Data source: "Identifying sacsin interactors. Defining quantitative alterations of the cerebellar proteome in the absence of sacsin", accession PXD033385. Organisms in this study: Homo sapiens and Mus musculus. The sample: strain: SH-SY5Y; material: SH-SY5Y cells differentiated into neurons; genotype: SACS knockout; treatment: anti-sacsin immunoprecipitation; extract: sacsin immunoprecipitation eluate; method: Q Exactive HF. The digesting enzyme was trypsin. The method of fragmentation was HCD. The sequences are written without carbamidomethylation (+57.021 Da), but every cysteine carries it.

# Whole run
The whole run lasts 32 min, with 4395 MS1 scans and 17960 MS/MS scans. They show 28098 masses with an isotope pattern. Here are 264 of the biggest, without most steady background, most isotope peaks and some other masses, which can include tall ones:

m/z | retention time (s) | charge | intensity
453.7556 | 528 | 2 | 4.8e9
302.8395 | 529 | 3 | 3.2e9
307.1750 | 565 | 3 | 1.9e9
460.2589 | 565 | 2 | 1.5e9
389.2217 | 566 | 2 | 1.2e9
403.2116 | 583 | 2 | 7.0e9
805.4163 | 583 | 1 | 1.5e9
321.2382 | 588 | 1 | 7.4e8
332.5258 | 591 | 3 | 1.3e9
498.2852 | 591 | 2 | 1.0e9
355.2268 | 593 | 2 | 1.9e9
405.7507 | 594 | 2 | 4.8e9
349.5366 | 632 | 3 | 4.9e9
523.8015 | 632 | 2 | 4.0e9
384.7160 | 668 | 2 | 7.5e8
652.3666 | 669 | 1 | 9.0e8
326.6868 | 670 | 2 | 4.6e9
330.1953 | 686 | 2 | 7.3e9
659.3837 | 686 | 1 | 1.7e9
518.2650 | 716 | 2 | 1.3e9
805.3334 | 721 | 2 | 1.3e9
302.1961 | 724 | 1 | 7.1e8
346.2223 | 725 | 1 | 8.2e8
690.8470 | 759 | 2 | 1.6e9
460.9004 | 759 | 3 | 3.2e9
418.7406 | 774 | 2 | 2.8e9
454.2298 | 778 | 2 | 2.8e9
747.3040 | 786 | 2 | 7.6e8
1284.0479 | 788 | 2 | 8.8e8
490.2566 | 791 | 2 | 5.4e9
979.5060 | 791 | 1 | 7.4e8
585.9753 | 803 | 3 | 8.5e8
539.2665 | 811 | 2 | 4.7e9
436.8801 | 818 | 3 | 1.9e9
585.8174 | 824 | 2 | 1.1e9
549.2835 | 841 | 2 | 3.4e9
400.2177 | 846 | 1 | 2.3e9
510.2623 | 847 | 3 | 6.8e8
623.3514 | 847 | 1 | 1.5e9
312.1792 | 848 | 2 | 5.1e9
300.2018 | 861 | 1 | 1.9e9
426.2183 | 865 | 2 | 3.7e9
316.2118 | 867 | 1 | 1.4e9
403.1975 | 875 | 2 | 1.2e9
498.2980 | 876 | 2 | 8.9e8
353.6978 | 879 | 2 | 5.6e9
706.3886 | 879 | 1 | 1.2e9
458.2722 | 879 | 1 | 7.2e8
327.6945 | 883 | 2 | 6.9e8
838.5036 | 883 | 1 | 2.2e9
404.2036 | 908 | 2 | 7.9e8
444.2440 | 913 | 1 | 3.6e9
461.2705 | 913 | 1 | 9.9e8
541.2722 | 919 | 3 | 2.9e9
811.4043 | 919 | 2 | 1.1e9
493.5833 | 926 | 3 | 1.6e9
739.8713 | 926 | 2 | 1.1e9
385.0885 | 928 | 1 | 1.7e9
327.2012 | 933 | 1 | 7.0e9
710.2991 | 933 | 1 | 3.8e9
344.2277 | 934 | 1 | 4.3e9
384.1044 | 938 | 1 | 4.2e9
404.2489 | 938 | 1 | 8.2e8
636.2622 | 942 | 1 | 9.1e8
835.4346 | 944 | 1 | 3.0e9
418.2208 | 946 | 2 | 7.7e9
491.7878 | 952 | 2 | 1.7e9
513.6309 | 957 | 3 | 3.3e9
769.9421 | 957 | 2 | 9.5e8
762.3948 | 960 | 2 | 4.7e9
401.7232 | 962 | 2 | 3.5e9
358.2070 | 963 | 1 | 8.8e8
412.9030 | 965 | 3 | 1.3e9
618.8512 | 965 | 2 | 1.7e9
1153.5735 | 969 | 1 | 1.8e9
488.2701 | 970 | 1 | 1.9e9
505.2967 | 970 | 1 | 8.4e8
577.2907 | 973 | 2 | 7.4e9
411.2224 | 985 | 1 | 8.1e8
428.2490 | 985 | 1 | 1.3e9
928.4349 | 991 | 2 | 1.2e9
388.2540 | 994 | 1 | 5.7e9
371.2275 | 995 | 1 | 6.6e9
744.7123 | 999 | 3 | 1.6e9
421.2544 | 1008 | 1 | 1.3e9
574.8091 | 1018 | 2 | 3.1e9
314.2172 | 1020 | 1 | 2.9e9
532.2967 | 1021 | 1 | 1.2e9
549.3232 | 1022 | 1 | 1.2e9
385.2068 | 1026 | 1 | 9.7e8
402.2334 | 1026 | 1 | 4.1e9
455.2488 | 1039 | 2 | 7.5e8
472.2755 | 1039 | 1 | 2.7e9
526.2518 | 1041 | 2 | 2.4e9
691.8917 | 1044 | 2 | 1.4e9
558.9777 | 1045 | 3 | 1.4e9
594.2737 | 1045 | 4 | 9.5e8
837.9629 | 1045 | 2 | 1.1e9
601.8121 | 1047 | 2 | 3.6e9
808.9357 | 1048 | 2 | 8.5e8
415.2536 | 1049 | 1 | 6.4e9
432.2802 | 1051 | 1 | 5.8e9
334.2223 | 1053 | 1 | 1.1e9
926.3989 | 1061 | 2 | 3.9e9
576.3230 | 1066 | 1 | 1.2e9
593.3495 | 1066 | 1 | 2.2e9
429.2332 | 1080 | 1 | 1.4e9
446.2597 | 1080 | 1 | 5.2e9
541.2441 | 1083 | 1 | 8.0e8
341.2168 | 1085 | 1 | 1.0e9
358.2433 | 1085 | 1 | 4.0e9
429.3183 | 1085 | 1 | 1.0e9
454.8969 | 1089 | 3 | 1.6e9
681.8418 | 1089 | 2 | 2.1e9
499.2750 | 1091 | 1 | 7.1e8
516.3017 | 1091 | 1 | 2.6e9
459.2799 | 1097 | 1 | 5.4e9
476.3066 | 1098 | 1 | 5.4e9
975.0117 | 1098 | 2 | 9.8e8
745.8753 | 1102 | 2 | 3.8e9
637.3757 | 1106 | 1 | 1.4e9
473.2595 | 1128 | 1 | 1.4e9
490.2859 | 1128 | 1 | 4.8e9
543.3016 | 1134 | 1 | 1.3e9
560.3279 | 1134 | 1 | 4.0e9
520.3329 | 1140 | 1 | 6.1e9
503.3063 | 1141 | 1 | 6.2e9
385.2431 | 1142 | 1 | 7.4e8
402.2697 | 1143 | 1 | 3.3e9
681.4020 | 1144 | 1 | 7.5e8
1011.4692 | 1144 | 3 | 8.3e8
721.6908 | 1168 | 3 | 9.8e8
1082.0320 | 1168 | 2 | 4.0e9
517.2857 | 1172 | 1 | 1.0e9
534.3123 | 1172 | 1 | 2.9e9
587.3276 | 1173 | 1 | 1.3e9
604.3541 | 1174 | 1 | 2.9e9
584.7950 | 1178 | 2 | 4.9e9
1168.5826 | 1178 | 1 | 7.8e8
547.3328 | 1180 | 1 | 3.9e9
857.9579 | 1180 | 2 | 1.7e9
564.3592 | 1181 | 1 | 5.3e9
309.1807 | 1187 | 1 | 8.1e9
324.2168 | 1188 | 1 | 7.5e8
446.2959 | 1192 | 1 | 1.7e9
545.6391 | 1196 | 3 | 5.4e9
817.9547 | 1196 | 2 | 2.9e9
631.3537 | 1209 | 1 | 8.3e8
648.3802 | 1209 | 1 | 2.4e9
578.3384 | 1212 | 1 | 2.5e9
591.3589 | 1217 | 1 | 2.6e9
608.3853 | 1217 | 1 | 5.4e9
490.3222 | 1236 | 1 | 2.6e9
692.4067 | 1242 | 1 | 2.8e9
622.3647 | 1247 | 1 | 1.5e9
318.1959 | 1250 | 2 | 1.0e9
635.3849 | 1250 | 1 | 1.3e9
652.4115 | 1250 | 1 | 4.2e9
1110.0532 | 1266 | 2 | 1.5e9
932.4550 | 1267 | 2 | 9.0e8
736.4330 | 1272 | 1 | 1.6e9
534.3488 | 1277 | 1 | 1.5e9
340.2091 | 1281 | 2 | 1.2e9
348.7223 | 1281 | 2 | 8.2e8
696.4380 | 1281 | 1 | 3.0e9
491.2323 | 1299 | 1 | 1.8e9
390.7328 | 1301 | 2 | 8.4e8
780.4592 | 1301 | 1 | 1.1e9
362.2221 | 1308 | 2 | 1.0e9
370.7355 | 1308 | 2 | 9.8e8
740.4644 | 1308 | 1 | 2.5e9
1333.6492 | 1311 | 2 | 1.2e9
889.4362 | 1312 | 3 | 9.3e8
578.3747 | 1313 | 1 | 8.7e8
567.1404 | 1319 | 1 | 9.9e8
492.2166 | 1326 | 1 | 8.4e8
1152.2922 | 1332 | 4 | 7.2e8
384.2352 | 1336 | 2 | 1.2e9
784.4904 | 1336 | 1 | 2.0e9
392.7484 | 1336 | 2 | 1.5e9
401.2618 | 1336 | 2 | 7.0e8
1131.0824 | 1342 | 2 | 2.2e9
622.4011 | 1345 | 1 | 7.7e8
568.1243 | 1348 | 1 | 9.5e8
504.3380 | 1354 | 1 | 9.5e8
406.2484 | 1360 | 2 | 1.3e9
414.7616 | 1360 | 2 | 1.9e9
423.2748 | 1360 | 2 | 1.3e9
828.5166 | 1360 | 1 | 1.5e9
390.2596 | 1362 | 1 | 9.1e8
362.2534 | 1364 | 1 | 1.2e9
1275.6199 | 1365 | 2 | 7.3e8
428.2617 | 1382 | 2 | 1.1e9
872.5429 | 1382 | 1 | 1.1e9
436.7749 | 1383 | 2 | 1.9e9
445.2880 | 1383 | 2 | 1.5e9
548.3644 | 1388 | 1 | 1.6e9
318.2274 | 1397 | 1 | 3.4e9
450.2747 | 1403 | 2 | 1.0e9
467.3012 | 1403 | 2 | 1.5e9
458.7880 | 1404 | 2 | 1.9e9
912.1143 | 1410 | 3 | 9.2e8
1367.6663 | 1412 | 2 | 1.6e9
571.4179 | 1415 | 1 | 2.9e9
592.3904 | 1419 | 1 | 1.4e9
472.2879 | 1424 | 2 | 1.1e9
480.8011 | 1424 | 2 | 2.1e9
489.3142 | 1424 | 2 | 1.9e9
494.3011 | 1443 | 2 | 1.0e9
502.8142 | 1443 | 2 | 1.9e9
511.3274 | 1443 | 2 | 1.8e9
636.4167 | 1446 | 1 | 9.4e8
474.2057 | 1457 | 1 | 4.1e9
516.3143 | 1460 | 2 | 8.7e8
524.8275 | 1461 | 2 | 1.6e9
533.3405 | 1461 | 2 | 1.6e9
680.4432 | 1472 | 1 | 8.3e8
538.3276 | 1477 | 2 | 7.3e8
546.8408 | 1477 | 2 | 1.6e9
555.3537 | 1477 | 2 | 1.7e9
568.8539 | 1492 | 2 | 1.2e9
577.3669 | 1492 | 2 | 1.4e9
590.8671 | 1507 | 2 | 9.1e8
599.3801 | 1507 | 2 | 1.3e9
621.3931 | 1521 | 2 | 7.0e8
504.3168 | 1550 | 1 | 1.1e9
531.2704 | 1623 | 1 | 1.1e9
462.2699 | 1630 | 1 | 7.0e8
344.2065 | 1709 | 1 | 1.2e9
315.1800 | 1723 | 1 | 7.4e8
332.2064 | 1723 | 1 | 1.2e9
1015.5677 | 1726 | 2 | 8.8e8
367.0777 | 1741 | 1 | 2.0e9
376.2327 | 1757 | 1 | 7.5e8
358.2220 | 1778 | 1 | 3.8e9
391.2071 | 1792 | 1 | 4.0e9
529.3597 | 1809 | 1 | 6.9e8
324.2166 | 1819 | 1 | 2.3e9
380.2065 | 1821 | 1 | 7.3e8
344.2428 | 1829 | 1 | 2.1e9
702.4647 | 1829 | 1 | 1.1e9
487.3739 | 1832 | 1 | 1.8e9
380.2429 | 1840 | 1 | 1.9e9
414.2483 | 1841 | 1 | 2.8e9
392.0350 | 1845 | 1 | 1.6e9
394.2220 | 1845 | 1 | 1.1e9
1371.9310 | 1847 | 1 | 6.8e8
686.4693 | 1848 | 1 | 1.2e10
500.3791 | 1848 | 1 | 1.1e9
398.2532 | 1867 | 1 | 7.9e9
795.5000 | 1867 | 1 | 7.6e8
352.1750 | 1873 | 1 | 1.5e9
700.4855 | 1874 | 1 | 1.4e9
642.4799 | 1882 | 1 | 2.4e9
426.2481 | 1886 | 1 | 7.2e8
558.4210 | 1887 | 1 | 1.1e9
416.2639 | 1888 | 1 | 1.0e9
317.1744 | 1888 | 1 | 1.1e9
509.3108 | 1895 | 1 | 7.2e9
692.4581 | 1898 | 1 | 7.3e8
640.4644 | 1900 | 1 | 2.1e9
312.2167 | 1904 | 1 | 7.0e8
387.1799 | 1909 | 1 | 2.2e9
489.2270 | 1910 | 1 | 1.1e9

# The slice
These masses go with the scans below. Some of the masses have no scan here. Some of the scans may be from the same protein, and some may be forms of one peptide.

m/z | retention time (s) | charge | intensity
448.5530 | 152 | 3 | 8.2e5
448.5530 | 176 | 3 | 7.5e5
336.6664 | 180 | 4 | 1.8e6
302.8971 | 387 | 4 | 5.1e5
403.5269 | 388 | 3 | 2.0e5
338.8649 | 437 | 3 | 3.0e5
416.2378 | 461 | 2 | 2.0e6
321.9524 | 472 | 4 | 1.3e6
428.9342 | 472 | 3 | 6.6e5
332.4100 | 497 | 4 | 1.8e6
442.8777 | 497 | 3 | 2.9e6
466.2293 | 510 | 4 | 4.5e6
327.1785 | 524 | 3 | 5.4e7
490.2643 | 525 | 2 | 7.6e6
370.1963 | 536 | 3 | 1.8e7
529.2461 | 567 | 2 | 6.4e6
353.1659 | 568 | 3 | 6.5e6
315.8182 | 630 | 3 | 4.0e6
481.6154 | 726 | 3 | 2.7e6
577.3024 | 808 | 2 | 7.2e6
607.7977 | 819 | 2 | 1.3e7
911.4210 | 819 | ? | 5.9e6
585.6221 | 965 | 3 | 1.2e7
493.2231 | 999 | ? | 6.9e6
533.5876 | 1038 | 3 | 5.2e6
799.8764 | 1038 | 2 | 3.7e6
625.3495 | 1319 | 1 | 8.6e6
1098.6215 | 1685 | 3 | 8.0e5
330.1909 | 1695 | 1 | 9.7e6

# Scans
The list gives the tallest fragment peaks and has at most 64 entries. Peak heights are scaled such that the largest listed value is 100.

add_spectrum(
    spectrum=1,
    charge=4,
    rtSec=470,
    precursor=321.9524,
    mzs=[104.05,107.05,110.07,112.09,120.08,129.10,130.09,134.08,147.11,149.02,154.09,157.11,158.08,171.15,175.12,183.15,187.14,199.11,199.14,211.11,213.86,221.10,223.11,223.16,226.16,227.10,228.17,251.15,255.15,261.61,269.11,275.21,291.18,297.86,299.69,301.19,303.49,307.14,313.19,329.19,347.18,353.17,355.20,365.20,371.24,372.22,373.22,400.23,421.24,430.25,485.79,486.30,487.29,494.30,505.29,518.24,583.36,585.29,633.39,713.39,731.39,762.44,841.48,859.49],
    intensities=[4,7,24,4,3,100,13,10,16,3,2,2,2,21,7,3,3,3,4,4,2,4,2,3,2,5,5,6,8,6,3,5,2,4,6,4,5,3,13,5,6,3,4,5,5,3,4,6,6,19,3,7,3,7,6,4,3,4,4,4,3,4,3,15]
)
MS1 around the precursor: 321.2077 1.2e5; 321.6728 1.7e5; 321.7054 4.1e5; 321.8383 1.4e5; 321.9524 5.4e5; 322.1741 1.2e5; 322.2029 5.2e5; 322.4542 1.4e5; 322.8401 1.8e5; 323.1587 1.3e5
Explained peaks:
- y1, 147.11
- y2, 275.21
- y4, 505.29
- y5, 633.39
- y6, 762.44
- y7, 859.49
- y7(2+), 430.25
- y8(2+), 494.30
- b2, 199.14
- y1-18, 129.10
- y1-17, 130.09
- y4-18, 487.29
- y7-18, 841.48
- y7-18(2+), 421.24
- y8-17(2+), 485.79
- a2, 171.15
- int. KPE, 355.20
- int. PEKTE, 585.29
- int. PEKTEK, 713.39
Proposed peptides:
1. VVVKPEKTEKK: very high, 99%

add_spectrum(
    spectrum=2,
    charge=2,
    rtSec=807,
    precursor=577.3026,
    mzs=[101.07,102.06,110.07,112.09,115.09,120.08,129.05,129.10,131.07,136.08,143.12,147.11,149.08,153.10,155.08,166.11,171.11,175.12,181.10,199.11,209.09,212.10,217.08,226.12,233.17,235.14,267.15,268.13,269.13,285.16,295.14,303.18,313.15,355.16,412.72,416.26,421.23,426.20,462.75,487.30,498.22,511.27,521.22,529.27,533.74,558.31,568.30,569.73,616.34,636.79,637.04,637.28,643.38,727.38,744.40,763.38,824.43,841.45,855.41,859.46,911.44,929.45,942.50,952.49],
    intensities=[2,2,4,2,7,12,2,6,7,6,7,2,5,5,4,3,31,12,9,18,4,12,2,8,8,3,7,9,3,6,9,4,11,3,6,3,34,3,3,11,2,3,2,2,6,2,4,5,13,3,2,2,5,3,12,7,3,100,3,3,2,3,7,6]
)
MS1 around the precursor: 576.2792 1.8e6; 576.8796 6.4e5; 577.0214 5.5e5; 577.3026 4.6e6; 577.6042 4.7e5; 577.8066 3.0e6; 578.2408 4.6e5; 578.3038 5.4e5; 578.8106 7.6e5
Explained peaks:
- y1, 175.12
- y2, 303.18
- y3, 416.26
- y4, 487.30
- y5, 616.34
- y6, 744.40
- y7, 841.45
- y7(2+), 421.23
- y8, 942.50
- b3, 212.10
- b4, 313.15
- y6-17, 727.38
- y7-17, 824.43
- y7-17(2+), 412.72
- y8-18(2+), 462.75
- y9-18(2+), 511.27
- b4-18, 295.14
- a4, 285.16
- prec-18(2+), 568.30
- int. GP, 155.08
- int. PT-28, 171.11
- int. PT-18, 181.10
- int. PT, 199.11
- int. PQ, 226.12
- int. PQE, 355.16
- int. PQEA, 426.20
- imm. Q, 101.07
- imm. E, 102.06
- imm. R-17, 112.09
Proposed peptides:
1. GGPTPQEAIQR: very high, 99%

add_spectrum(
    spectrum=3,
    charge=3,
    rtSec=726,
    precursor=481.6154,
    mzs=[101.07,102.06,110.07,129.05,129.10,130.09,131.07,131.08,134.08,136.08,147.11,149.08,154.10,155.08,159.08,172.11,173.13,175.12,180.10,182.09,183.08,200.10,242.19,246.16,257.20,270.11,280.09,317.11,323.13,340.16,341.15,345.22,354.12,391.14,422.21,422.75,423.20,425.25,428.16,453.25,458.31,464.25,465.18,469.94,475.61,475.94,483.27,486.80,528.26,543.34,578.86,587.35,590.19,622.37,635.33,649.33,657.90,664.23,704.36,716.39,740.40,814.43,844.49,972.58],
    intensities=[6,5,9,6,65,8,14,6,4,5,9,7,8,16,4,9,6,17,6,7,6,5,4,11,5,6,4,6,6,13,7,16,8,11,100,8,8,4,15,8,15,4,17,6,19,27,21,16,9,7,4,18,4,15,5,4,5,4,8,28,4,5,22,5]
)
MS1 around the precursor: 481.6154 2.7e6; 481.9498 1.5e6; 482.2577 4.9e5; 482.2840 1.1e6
Explained peaks:
- y1, 175.12
- y2, 246.16
- y3, 345.22
- y4, 458.31
- y5, 587.35
- y6, 716.39
- y7, 844.49
- y7(2+), 422.75
- y8, 972.58
- y8(2+), 486.80
- y9(2+), 543.34
- y10(2+), 578.86
- y11(2+), 622.37
- y12(2+), 657.90
- b2, 200.10
- b2-18, 182.09
- b2-17, 183.08
- b3-17, 270.11
- b4-18, 340.16
- b4-17, 341.15
- b5-18, 453.25
- a1, 101.07
- a2, 172.11
- prec-18(3+), 475.61
- prec-17(3+), 475.94
- int. AS-28, 131.08
- int. AS, 159.08
- int. IK, 242.19
- int. KK, 257.20
- imm. E, 102.06
Proposed peptides:
1. QASAIKKEELVAR: very high, 99%

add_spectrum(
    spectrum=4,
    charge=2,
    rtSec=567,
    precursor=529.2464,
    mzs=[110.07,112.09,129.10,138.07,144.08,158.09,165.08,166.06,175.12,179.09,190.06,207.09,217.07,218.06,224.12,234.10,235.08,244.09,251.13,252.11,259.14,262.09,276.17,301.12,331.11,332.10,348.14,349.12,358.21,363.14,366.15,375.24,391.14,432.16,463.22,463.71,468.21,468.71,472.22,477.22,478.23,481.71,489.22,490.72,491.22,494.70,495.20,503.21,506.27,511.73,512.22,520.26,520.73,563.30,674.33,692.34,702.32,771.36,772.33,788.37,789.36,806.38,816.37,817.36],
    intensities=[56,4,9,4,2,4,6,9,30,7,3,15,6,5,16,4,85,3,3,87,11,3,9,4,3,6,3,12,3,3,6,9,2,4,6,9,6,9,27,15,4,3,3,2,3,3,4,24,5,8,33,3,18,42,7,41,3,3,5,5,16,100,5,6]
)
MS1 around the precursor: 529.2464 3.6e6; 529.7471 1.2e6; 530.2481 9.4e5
Explained peaks:
- y1, 175.12
- y2, 276.17
- y3, 375.24
- y4, 506.27
- y5, 563.30
- y6, 692.34
- y7, 806.38
- y8(2+), 472.22
- b2, 252.11
- b3, 366.15
- y1-17, 158.09
- y2-17, 259.14
- y3-17, 358.21
- y6-18, 674.33
- y7-18, 788.37
- y7-17, 789.36
- y8-18(2+), 463.22
- y8-17(2+), 463.71
- b2-18, 234.10
- b2-17, 235.08
- b3-18, 348.14
- b3-17, 349.12
- a2, 224.12
- prec-17(2+), 520.73
- int. NE, 244.09
- int. NEG, 301.12
- int. NEGM, 432.16
- imm. H, 110.07
- imm. R-17, 112.09
Proposed peptides:
1. NHNEGMVTR: very high, 99%

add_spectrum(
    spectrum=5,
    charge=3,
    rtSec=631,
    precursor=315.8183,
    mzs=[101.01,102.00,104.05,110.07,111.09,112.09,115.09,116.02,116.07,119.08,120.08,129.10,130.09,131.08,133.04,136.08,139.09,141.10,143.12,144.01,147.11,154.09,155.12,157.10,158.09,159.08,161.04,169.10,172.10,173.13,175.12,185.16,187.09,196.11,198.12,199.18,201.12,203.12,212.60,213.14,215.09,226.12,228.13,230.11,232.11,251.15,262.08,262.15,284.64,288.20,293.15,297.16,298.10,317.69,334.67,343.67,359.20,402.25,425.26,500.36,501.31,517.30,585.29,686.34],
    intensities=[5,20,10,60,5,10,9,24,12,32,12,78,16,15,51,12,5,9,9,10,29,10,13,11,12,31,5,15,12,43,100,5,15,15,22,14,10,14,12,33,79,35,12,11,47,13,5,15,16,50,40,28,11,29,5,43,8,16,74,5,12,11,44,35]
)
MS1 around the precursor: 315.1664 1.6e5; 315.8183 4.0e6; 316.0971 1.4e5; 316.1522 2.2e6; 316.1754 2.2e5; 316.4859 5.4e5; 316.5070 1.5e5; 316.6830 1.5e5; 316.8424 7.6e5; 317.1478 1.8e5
Explained peaks:
- y1, 175.12
- y2, 288.20
- y3, 425.26
- y3(2+), 213.14
- y4, 585.29
- y4(2+), 293.15
- y5, 686.34
- y5(2+), 343.67
- y1-17, 158.09
- y4-17(2+), 284.64
- y5-18(2+), 334.67
- a1, 133.04
- a2, 232.11
- int. VT-28, 173.13
- int. VT, 201.12
- int. HL, 251.15
- int. TC, 262.08
- int. CH, 298.10
- imm. H, 110.07
- imm. R-17, 112.09
Proposed peptides:
1. CVTCHLR: very high, 99%

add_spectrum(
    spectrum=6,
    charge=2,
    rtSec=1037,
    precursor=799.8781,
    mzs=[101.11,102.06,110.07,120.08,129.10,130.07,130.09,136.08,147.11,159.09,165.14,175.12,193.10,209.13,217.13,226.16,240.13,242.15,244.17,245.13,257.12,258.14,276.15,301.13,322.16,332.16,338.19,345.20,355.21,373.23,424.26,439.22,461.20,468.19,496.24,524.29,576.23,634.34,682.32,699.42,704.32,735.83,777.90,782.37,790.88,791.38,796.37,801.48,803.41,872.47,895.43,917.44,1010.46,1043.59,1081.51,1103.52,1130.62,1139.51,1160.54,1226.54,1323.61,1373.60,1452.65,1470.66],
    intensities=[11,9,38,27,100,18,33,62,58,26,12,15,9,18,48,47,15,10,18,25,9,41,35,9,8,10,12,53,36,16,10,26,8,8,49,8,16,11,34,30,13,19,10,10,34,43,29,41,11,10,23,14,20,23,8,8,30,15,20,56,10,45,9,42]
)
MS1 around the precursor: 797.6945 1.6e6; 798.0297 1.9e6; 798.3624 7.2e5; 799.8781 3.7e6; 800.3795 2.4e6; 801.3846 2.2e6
Explained peaks:
- y1, 147.11
- y2, 276.15
- y3, 439.22
- y4, 496.24
- y5, 682.32
- y6, 796.37
- y7, 895.43
- y8, 1010.46
- y9, 1139.51
- y10, 1226.54
- y11, 1373.60
- y12, 1470.66
- y12(2+), 735.83
- b2, 226.16
- b3, 373.23
- b6, 704.32
- b7, 803.41
- b8, 917.44
- b9, 1103.52
- b10, 1160.54
- b11, 1323.61
- b12, 1452.65
- y1-18, 129.10
- y1-17, 130.09
- y2-18, 258.14
- b2-17, 209.13
- b3-18, 355.21
- a1, 101.11
- prec-18(2+), 790.88
- prec-17(2+), 791.38
- int. PF-28, 217.13
- int. PF, 245.13
- int. NW, 301.13
- int. PFS, 332.16
- int. PFSE, 461.20
- int. PFSED, 576.23
- imm. E, 102.06
- imm. F, 120.08
- imm. Y, 136.08
- imm. W, 159.09
Proposed peptides:
1. KPFSEDVNWGYEK: very high, 99%

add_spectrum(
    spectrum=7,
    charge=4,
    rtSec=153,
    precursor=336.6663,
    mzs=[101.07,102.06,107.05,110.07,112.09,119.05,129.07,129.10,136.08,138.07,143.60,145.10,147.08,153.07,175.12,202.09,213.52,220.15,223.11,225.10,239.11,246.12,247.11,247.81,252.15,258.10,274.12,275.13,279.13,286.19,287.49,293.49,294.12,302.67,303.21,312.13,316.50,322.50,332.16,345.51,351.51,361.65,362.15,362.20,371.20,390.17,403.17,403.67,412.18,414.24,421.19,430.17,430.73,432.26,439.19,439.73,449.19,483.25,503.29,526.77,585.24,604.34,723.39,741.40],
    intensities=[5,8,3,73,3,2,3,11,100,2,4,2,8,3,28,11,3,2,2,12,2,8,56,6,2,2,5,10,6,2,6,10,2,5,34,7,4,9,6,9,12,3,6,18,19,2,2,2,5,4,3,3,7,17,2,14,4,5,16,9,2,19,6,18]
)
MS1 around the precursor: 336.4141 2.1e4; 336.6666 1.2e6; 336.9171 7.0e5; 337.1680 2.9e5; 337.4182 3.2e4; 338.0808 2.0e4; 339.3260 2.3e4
Explained peaks:
- y1, 175.12
- y2, 303.21
- y3, 432.26
- y4, 503.29
- y4(2+), 252.15
- y5, 604.34
- y5(2+), 302.67
- y6, 741.40
- y6(2+), 371.20
- y6(3+), 247.81
- y7(2+), 439.73
- y7(3+), 293.49
- y8(2+), 483.25
- y8(3+), 322.50
- y9(2+), 526.77
- y9(3+), 351.51
- y2-17, 286.19
- y2-17(2+), 143.60
- y3-18, 414.24
- y6-18, 723.39
- y6-18(2+), 362.20
- y7-18(2+), 430.73
- b2-18, 274.12
- b5-18, 585.24
- b6-18(2+), 361.65
- b7-18(2+), 412.18
- a1, 101.07
- prec-18(4+), 332.16
- int. SH, 225.10
- int. HT, 239.11
- int. HH, 275.13
- int. SSH-18, 294.12
- int. SSH, 312.13
- int. HTAE, 439.19
- int. SSHH, 449.19
- imm. E, 102.06
- imm. H, 110.07
- imm. R-17, 112.09
- imm. Y, 136.08
Proposed peptides:
1. QYSSHHTAEKR: very high, 99%

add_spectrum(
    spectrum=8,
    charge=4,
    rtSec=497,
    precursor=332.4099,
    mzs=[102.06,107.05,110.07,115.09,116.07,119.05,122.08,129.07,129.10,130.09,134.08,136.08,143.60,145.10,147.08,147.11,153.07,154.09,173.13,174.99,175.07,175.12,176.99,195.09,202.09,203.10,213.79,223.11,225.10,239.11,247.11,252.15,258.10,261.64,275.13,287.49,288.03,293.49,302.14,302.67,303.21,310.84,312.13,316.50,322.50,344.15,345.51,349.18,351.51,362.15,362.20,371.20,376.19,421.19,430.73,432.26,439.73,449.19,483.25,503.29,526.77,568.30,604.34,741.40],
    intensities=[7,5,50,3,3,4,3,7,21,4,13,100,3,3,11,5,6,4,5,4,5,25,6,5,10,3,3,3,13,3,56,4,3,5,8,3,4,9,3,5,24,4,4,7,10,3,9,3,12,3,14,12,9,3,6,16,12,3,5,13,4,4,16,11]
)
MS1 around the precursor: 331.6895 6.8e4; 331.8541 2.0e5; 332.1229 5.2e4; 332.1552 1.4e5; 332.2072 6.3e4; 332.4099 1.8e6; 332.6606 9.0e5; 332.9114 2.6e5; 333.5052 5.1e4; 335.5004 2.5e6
Against scan 7, the neutral mass is about 17.03 Da lighter. Shared peaks include scan 7's y6, y6(2+), y7(2+), y7(3+), y8(2+), y8(3+), y9(2+) and y9(3+).
Explained peaks:
- y1, 175.12
- y2, 303.21
- y3, 432.26
- y4, 503.29
- y4(2+), 252.15
- y5, 604.34
- y5(2+), 302.67
- y6, 741.40
- y6(2+), 371.20
- y7(2+), 439.73
- y7(3+), 293.49
- y8(2+), 483.25
- y8(3+), 322.50
- y9(2+), 526.77
- y9(3+), 351.51
- y2-17(2+), 143.60
- y6-18(2+), 362.20
- y7-18(2+), 430.73
- a2, 247.11
- int. SS-28, 147.08
- int. SS, 175.07
- int. SH, 225.10
- int. HT, 239.11
- int. HH, 275.13
- int. SSH, 312.13
- int. SSHH, 449.19
- imm. E, 102.06
- imm. H, 110.07
- imm. Y, 136.08
Proposed peptides:
1. [-17.0265]-QYSSHHTAEKR: very high, 99%

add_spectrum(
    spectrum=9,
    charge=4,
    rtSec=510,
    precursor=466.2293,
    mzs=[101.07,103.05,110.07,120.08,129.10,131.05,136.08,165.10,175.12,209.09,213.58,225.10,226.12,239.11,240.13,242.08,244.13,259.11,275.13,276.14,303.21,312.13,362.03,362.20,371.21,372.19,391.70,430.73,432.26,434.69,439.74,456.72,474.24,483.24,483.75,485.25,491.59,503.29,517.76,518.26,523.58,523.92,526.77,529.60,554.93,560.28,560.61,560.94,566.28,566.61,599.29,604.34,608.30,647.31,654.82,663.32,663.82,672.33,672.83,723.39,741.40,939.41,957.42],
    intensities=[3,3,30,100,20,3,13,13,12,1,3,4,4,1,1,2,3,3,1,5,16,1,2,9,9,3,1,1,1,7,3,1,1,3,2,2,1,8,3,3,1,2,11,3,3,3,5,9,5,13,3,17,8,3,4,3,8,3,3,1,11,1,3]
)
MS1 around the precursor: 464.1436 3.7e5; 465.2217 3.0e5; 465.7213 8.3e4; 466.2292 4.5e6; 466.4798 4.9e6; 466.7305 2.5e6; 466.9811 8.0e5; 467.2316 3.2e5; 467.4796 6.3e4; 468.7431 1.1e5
Compared with scan 7, this peptide measures about 518.25 Da heavier. Recurring here: that scan's y3, y4, y5, y6, y6(2+), y7(2+), y8(2+) and y9(2+).
Explained peaks:
- y1, 175.12
- y2, 303.21
- y3, 432.26
- y4, 503.29
- y5, 604.34
- y6, 741.40
- y6(2+), 371.21
- y7(2+), 439.74
- y8(2+), 483.24
- y9(2+), 526.77
- y10(2+), 608.30
- y11(2+), 672.33
- y13(3+), 529.60
- b2, 276.14
- b5, 647.31
- y6-18, 723.39
- y6-18(2+), 362.20
- y7-18(2+), 430.73
- y8-18(2+), 474.24
- y9-18(2+), 517.76
- y9-17(2+), 518.26
- y10-18(2+), 599.29
- y11-18(2+), 663.32
- y11-17(2+), 663.82
- b2-17, 259.11
- int. SH, 225.10
- int. HT, 239.11
- int. DK, 244.13
- int. HH, 275.13
- int. SSH, 312.13
- int. QDK, 372.19
- imm. Q, 101.07
- imm. H, 110.07
- imm. F, 120.08
- imm. Y, 136.08
- y11(2+)+i, 672.83
Proposed peptides:
1. FQDKQYSSHHTAEKR: very high, 99%

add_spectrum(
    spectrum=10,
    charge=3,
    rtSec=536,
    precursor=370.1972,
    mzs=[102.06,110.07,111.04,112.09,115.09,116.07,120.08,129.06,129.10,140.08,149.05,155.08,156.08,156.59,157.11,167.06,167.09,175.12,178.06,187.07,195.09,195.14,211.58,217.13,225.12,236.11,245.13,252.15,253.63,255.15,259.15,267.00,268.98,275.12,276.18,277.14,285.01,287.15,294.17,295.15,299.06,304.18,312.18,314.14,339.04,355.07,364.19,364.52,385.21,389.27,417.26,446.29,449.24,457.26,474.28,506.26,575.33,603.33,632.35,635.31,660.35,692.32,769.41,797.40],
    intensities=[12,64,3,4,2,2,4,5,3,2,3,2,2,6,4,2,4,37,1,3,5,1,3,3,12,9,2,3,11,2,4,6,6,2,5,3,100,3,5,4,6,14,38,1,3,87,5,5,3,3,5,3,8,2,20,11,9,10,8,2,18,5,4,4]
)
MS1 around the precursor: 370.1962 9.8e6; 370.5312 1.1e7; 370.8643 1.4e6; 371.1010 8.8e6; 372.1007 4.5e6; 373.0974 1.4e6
Explained peaks:
- y1, 175.12
- y2, 312.18
- y2(2+), 156.59
- y3, 449.24
- y3(2+), 225.12
- y4, 506.26
- y4(2+), 253.63
- y5, 635.31
- y6, 692.32
- b2, 304.18
- b3, 417.26
- b4, 474.28
- b5, 603.33
- b6, 660.35
- b7, 797.40
- y1-18, 157.11
- y2-18, 294.17
- y2-17, 295.15
- b2-17, 287.15
- b4-17, 457.26
- a2, 276.18
- a3, 389.27
- a4, 446.29
- a5, 575.33
- a6, 632.35
- a7, 769.41
- prec-18(3+), 364.19
- prec-17(3+), 364.52
- int. GH-28, 167.09
- int. GE, 187.07
- int. GH, 195.09
- int. HH, 275.12
- imm. E, 102.06
- imm. H, 110.07
- imm. R-17, 112.09
- imm. F, 120.08
Proposed peptides:
1. RFLGEGHHR: very high, 99%

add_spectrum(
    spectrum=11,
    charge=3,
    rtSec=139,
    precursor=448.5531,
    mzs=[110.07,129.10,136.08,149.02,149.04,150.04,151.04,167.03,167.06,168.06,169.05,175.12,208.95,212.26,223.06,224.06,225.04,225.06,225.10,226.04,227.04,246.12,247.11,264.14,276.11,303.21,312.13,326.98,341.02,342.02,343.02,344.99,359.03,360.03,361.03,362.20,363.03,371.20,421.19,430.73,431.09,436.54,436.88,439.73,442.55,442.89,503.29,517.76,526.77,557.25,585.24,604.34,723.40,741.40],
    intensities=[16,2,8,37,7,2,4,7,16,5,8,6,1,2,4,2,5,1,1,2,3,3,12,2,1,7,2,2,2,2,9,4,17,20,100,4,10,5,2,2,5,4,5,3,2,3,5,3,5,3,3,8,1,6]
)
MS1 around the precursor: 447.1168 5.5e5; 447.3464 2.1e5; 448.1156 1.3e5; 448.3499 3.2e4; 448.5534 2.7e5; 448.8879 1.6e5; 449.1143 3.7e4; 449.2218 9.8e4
Same neutral mass as scan 7, at another charge and at about the same time. Recurring here: that scan's y1, y2, y4, y5, y6, y6(2+), y7(2+) and y9(2+).
Explained peaks:
- y1, 175.12
- y2, 303.21
- y4, 503.29
- y5, 604.34
- y6, 741.40
- y6(2+), 371.20
- y7(2+), 439.73
- y9(2+), 526.77
- y6-18, 723.40
- y6-18(2+), 362.20
- y7-18(2+), 430.73
- y9-18(2+), 517.76
- b5-18, 585.24
- a2, 264.14
- prec-18(3+), 442.55
- int. SSH, 312.13
- imm. H, 110.07
- imm. Y, 136.08
- prec-18(3+)+i, 442.89
Proposed peptides:
1. QYSSHHTAEKR: very high, 99%

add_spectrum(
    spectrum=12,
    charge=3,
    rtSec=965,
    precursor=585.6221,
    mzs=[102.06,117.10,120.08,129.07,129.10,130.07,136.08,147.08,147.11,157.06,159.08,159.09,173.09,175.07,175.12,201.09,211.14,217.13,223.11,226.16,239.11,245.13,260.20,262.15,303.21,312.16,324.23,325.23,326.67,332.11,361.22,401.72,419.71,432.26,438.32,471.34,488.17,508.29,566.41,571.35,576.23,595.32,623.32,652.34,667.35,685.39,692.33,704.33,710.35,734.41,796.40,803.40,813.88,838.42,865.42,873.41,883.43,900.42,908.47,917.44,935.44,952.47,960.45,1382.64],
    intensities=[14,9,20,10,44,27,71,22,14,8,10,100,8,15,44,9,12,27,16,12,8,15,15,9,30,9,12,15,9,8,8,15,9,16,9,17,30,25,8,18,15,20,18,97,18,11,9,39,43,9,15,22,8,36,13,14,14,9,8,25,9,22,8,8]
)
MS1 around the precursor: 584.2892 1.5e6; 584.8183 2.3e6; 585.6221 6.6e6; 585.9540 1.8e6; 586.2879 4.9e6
Relative to scan 6, this peptide measures about 156.10 Da heavier. Recurring here: scan 6's b2, b6, b7 and b8. Moved by the same mass: scan 6's y1 to 303.21 (y2 here), y2 to 432.26 (y3 here), y3 to 595.32 (y4 here), y4 to 652.34 (y5 here), y5 to 838.42 (y6 here).
Explained peaks:
- y1, 175.12
- y2, 303.21
- y3, 432.26
- y4, 595.32
- y5, 652.34
- y5(2+), 326.67
- y6, 838.42
- y6(2+), 419.71
- y7, 952.47
- y11, 1382.64
- y13(2+), 813.88
- b2, 226.16
- b6, 704.33
- b7, 803.40
- b8, 917.44
- y7-17, 935.44
- b8-17, 900.42
- int. PF-28, 217.13
- int. PF, 245.13
- int. SED, 332.11
- int. PFSED, 576.23
- imm. E, 102.06
- imm. F, 120.08
- imm. Y, 136.08
- imm. W, 159.09
Proposed peptides:
1. KPFSEDVNWGYEKR: very high, 99%

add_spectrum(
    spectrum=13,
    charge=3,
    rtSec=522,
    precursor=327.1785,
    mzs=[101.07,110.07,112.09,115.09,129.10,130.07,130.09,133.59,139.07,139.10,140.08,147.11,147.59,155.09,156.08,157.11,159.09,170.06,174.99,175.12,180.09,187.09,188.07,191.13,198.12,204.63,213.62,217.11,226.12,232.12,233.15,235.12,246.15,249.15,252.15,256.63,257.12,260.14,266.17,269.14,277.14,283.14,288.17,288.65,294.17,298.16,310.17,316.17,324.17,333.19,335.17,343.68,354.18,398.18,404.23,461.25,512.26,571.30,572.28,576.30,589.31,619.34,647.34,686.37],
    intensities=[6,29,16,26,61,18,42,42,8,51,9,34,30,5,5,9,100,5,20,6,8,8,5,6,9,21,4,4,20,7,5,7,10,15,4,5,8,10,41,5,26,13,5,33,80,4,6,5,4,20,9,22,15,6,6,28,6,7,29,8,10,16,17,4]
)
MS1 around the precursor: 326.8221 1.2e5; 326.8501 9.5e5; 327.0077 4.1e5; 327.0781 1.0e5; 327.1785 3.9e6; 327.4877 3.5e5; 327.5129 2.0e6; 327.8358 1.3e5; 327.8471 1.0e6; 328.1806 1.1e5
Explained peaks:
- y1, 147.11
- y2, 333.19
- y3, 404.23
- y4, 461.25
- y5, 589.31
- y6, 686.37
- y6(2+), 343.68
- b2, 294.17
- b2(2+), 147.59
- b4(2+), 260.14
- b5, 576.30
- b5(2+), 288.65
- b6, 647.34
- b6(2+), 324.17
- y1-18, 129.10
- y1-17, 130.09
- y2-17, 316.17
- y5-17, 572.28
- y6-17(2+), 335.17
- b2-17, 277.14
- b2-17(2+), 139.07
- a2, 266.17
- a6, 619.34
- int. PQ-28, 198.12
- int. PQ, 226.12
- int. HP, 235.12
- int. QGA, 257.12
- int. PQG, 283.14
- int. PQGA, 354.18
- imm. Q, 101.07
- imm. H, 110.07
- imm. R-17, 112.09
- imm. W, 159.09
Proposed peptides:
1. RHPQGAWK: very high, 99%

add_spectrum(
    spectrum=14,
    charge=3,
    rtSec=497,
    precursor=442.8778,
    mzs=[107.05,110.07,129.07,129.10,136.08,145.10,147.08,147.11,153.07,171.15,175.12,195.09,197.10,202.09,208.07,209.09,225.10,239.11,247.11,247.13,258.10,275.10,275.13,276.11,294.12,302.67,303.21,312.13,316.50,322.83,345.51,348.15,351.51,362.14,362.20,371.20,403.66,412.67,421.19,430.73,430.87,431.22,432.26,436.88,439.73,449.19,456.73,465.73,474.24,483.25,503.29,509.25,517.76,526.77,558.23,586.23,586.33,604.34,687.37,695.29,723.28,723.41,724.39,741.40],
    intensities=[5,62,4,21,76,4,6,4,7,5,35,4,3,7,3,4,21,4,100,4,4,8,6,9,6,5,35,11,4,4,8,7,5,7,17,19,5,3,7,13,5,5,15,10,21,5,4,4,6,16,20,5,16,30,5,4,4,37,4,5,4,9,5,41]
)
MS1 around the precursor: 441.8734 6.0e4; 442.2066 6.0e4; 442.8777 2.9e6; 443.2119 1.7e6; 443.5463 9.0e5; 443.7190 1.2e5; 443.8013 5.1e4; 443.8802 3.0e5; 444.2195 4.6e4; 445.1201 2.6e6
The same neutral mass as scan 8, in a different charge state and at about the same time. The peaks in common include scan 8's y5, y5(2+), y6, y6(2+), y7(2+), y8(2+), y9(2+) and y9(3+).
Explained peaks:
- y1, 175.12
- y2, 303.21
- y3, 432.26
- y4, 503.29
- y5, 604.34
- y5(2+), 302.67
- y6, 741.40
- y6(2+), 371.20
- y7(2+), 439.73
- y8(2+), 483.25
- y9(2+), 526.77
- y9(3+), 351.51
- b5, 586.23
- b6, 723.28
- b6(2+), 362.14
- b7(2+), 412.67
- y5-18, 586.33
- y6-18(2+), 362.20
- y7-18(2+), 430.73
- y7-17(2+), 431.22
- y8-18(2+), 474.24
- y9-18(2+), 517.76
- b7-18(2+), 403.66
- a2, 247.11
- a5, 558.23
- a6, 695.29
- prec-18(3+), 436.88
- int. SH-28, 197.10
- int. SH, 225.10
- int. HT, 239.11
- int. HH-28, 247.13
- int. HH, 275.13
- int. SSH-18, 294.12
- int. SSH, 312.13
- int. SSHH, 449.19
- imm. H, 110.07
- imm. Y, 136.08
Proposed peptides:
1. [-17.0265]-QYSSHHTAEKR: very high, 99%

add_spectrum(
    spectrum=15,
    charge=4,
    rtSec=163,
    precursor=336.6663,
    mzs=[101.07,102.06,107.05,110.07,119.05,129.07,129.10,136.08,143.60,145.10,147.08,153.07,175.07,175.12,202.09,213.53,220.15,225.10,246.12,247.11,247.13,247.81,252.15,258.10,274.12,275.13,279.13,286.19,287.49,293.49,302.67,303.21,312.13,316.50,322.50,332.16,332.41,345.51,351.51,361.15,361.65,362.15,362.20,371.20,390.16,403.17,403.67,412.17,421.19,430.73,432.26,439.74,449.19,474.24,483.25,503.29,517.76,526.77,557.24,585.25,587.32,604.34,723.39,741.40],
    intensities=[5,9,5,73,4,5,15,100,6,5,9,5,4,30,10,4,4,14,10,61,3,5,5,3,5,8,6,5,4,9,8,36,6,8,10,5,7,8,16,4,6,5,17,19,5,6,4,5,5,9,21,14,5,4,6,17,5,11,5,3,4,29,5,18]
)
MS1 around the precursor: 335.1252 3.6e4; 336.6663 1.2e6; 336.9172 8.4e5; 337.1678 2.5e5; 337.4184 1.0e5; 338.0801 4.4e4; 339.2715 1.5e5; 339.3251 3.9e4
Same precursor as scan 7 and at about the same time. Recurring here: that scan's y6(2+), y6(3+), y7(2+), y7(3+), y8(2+), y8(3+), y9(2+) and y9(3+).
Explained peaks:
- y1, 175.12
- y2, 303.21
- y3, 432.26
- y4, 503.29
- y4(2+), 252.15
- y5, 604.34
- y5(2+), 302.67
- y6, 741.40
- y6(2+), 371.20
- y6(3+), 247.81
- y7(2+), 439.74
- y7(3+), 293.49
- y8(2+), 483.25
- y8(3+), 322.50
- y9(2+), 526.77
- y9(3+), 351.51
- b7(2+), 421.19
- y2-17, 286.19
- y2-17(2+), 143.60
- y5-17, 587.32
- y6-18, 723.39
- y6-18(2+), 362.20
- y7-18(2+), 430.73
- y8-18(2+), 474.24
- y9-18(2+), 517.76
- b2-18, 274.12
- b3-18, 361.15
- b5-18, 585.25
- b6-18(2+), 361.65
- b6-17(2+), 362.15
- a1, 101.07
- prec-18(4+), 332.16
- prec-17(4+), 332.41
- int. SS-28, 147.08
- int. SS, 175.07
- int. SH, 225.10
- int. SSH, 312.13
- int. SSHH, 449.19
- imm. E, 102.06
- imm. H, 110.07
- imm. Y, 136.08
Proposed peptides:
1. QYSSHHTAEKR: very high, 99%

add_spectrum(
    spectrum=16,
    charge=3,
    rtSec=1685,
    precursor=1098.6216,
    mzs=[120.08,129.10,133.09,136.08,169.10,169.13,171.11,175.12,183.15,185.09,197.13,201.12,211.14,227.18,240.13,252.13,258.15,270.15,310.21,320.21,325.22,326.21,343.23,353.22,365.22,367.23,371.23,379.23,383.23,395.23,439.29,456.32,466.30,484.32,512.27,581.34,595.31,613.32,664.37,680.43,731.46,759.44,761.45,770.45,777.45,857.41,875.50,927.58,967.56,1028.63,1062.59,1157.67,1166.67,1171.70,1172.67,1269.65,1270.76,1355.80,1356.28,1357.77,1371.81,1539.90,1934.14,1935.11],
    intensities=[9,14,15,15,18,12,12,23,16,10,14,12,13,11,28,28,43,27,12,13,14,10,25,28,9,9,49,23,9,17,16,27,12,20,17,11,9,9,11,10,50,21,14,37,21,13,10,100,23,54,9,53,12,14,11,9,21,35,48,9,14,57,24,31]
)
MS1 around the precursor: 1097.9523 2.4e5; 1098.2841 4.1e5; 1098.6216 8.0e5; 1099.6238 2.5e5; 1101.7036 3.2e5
Explained peaks: none made
Proposed peptides: unassigned

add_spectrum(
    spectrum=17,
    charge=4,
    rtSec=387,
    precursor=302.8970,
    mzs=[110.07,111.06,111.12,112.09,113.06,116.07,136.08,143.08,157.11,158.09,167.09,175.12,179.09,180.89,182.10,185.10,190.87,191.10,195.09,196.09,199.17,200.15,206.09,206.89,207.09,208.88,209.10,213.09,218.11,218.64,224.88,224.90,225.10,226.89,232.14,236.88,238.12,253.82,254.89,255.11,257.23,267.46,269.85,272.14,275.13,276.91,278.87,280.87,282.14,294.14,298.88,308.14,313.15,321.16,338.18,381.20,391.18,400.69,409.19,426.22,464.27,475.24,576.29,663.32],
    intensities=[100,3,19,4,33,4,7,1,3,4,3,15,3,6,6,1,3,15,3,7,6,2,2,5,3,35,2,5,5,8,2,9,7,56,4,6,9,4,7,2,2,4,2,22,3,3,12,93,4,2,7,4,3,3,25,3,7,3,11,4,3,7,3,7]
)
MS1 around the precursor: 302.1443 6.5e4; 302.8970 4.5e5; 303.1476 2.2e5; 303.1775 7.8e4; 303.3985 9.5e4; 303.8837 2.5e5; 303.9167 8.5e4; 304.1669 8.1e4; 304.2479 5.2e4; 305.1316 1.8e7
Explained peaks:
- y1, 175.12
- y2, 338.18
- y3, 475.24
- y3(2+), 238.12
- y4, 576.29
- y5, 663.32
- y6(2+), 400.69
- y6(3+), 267.46
- y7(3+), 313.15
- b2, 272.14
- b3, 409.19
- y1-18, 157.11
- y1-17, 158.09
- y2-17, 321.16
- b2-17, 255.11
- b3-18, 391.18
- b3-18(2+), 196.09
- a3, 381.20
- imm. H, 110.07
- imm. R-17, 112.09
- imm. Y, 136.08
Proposed peptides:
1. RDHHSTHYR: very high, 99%

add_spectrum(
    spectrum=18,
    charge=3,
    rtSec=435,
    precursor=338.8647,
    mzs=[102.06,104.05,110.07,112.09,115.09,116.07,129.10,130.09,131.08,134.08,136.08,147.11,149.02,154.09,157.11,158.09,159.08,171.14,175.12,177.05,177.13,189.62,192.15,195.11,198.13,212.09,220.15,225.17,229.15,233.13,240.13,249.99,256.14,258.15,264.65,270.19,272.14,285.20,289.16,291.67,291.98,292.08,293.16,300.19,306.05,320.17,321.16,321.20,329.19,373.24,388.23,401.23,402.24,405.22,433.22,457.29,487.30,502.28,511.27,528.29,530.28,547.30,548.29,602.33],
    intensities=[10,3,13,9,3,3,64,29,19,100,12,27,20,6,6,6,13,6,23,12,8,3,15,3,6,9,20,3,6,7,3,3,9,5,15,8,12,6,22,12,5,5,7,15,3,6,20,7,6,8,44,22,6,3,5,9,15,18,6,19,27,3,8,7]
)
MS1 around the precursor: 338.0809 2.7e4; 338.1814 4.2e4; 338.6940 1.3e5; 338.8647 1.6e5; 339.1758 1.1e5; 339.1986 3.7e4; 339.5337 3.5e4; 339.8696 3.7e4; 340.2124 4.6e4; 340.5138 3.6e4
Explained peaks:
- y1, 175.12
- y2, 289.16
- y3, 388.23
- y4, 487.30
- y5, 602.33
- b2, 285.20
- b4, 528.29
- b4(2+), 264.65
- y1-18, 157.11
- y1-17, 158.09
- y2-17, 272.14
- b3-18(2+), 198.13
- b4-17, 511.27
- b4-17(2+), 256.14
- imm. R-17, 112.09
Proposed peptides:
1. RKQDVVNR: very high, 99%

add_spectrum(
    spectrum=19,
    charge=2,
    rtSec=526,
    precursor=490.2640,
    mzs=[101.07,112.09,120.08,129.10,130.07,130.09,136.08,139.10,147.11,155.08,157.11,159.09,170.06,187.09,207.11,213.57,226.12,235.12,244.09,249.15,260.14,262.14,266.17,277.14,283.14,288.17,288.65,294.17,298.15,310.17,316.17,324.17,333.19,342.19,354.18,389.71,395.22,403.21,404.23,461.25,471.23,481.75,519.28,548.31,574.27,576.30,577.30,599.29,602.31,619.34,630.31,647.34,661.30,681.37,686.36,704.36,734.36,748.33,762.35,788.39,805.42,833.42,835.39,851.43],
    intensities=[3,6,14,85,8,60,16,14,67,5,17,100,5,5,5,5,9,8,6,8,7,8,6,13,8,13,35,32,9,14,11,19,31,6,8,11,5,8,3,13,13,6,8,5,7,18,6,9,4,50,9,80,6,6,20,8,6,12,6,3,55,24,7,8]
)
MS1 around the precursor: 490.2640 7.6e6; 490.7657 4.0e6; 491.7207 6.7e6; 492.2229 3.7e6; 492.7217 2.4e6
Same neutral mass as scan 13, in a different charge state and at about the same time. Shared peaks include scan 13's b5(2+), b6, b6(2+), y1, y2, y3, y4 and y6.
Explained peaks:
- y1, 147.11
- y2, 333.19
- y3, 404.23
- y4, 461.25
- y6, 686.36
- b2, 294.17
- b4, 519.28
- b4(2+), 260.14
- b5, 576.30
- b5(2+), 288.65
- b6, 647.34
- b6(2+), 324.17
- b7, 833.42
- y1-18, 129.10
- y1-17, 130.09
- y2-17, 316.17
- b2-17, 277.14
- b6-17, 630.31
- a2, 266.17
- a6, 619.34
- a7, 805.42
- prec-17(2+), 481.75
- int. PQ, 226.12
- int. HP, 235.12
- int. PQG, 283.14
- int. PQGA, 354.18
- imm. Q, 101.07
- imm. R-17, 112.09
- imm. W, 159.09
Proposed peptides:
1. RHPQGAWK: very high, 99%

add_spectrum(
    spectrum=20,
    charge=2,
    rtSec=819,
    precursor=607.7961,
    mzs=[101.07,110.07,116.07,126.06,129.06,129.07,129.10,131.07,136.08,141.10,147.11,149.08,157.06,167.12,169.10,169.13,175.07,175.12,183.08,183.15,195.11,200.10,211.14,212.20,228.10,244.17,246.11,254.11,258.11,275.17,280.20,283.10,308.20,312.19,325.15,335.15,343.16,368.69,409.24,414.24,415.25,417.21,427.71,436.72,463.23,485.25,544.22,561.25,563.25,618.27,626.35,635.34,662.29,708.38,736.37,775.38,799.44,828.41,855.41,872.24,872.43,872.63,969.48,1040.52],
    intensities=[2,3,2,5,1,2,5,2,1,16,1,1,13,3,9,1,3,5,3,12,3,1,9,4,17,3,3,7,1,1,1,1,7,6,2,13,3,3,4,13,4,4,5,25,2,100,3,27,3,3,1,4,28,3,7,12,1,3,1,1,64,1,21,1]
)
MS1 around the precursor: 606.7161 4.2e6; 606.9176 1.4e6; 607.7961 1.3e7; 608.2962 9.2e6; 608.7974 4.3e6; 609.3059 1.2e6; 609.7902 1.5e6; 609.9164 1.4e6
Explained peaks:
- y1, 175.12
- y2, 335.15
- y4, 561.25
- y5, 662.29
- y6, 775.38
- y7, 872.43
- y7(2+), 436.72
- y8, 969.48
- y8(2+), 485.25
- y9, 1040.52
- b2, 175.07
- b3, 246.11
- b4, 343.16
- y4-17, 544.22
- y7-18(2+), 427.71
- b2-18, 157.06
- b3-18, 228.10
- b4-18, 325.15
- int. AP-28, 141.10
- int. PP-28, 167.12
- int. AP, 169.10
- int. PI-28, 183.15
- int. PP, 195.11
- int. PI, 211.14
- int. PPI, 308.20
- int. PIT, 312.19
- int. PPIT, 409.24
- int. PPITPE, 635.34
Proposed peptides:
1. SSAPPITPECR: very high, 99%

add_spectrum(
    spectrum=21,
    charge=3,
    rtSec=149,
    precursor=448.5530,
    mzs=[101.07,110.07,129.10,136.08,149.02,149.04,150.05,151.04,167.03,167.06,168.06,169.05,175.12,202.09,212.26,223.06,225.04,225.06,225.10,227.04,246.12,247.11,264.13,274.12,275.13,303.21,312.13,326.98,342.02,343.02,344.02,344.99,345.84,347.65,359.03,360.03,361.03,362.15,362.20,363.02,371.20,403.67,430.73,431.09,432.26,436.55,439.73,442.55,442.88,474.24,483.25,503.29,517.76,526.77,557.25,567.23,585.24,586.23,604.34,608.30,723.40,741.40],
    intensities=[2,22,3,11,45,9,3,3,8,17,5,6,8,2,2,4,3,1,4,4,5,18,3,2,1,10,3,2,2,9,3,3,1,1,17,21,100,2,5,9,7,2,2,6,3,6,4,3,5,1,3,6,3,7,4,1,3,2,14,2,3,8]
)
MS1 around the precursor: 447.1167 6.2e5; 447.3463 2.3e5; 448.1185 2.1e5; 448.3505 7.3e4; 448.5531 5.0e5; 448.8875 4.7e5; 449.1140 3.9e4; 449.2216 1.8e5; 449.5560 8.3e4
Same precursor as scan 11 and at about the same time. The peaks in common include scan 11's y1, y2, y4, y5, y6, y6(2+), y7(2+) and y9(2+).
Explained peaks:
- y1, 175.12
- y2, 303.21
- y3, 432.26
- y4, 503.29
- y5, 604.34
- y6, 741.40
- y6(2+), 371.20
- y7(2+), 439.73
- y8(2+), 483.25
- y9(2+), 526.77
- y10(2+), 608.30
- y6-18, 723.40
- y6-18(2+), 362.20
- y7-18(2+), 430.73
- y8-18(2+), 474.24
- y9-18(2+), 517.76
- b2-18, 274.12
- b5-18, 585.24
- b5-17, 586.23
- b6-17(2+), 362.15
- a1, 101.07
- a2, 264.13
- prec-18(3+), 442.55
- prec-17(3+), 442.88
- int. SSH, 312.13
- imm. H, 110.07
- imm. Y, 136.08
Proposed peptides:
1. QYSSHHTAEKR: very high, 99%

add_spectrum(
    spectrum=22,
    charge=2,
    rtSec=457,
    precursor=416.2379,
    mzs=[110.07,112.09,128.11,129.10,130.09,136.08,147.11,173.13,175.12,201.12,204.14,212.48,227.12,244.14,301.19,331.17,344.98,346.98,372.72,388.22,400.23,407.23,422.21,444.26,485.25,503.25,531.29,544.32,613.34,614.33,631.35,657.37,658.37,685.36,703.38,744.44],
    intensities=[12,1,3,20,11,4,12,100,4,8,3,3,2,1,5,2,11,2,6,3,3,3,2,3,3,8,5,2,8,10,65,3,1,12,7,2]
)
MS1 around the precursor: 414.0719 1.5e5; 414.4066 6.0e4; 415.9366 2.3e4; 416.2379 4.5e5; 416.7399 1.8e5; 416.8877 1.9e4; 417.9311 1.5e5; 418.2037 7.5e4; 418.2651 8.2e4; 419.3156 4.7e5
Explained peaks:
- y1, 147.11
- y2, 204.14
- y3, 301.19
- y4, 388.22
- y5, 544.32
- y6, 631.35
- y7, 744.44
- y7(2+), 372.72
- b2, 201.12
- b4, 444.26
- b5, 531.29
- b7, 685.36
- y1-18, 129.10
- y1-17, 130.09
- y6-18, 613.34
- y6-17, 614.33
- a2, 173.13
- a7, 657.37
- prec-18(2+), 407.23
- int. SR, 244.14
- int. SRS, 331.17
- imm. R-17, 112.09
Proposed peptides:
1. SISRSPGK: very high, 99%

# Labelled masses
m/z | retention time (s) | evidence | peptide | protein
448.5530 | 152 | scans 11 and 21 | QYSSHHTAEKR | CHGB
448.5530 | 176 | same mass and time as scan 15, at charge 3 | QYSSHHTAEKR | CHGB
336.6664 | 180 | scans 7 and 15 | QYSSHHTAEKR | CHGB
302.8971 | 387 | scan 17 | RDHHSTHYR | CHGB
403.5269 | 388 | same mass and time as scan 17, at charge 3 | RDHHSTHYR | CHGB
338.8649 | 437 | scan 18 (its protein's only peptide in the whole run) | RKQDVVNR | MAP7D3 (rests on one peptide)
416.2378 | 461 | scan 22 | SISRSPGK | -
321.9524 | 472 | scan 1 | VVVKPEKTEKK | PRRC2C
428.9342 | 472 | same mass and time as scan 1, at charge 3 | VVVKPEKTEKK | PRRC2C
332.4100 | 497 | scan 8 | [-17.0265]-QYSSHHTAEKR | CHGB
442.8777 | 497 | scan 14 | [-17.0265]-QYSSHHTAEKR | CHGB
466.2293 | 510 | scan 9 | FQDKQYSSHHTAEKR | CHGB
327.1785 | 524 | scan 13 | RHPQGAWK | CHGB
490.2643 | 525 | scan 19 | RHPQGAWK | CHGB
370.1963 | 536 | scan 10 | RFLGEGHHR | CHGB
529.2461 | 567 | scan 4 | NHNEGMVTR | CHGB
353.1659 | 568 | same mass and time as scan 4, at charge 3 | NHNEGMVTR | CHGB
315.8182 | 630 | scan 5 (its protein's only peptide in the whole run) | CVTCHLR | FAP (or a close relative) (rests on one peptide)
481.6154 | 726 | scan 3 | QASAIKKEELVAR | CHGB
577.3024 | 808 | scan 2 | GGPTPQEAIQR | CHMP4B
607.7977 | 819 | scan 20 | SSAPPITPECR | CHGB
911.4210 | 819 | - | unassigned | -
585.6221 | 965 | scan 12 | KPFSEDVNWGYEKR | CHGB
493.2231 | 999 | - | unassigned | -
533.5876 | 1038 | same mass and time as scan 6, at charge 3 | KPFSEDVNWGYEK | CHGB
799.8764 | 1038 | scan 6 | KPFSEDVNWGYEK | CHGB
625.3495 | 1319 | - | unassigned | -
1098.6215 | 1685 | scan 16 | unassigned | -
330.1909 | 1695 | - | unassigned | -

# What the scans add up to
- Scans 3, 4, 6, 7, 8, 9, 10, 11, 12, 13, 14, 15, 17, 19, 20 and 21: 10 peptides of Secretogranin-1 (CHGB, P05060). These scans cover residues 27-35, 48-58, 204-216, 325-333, 439-447, 458-465, 501-515 and 574-587 of its 677 residues.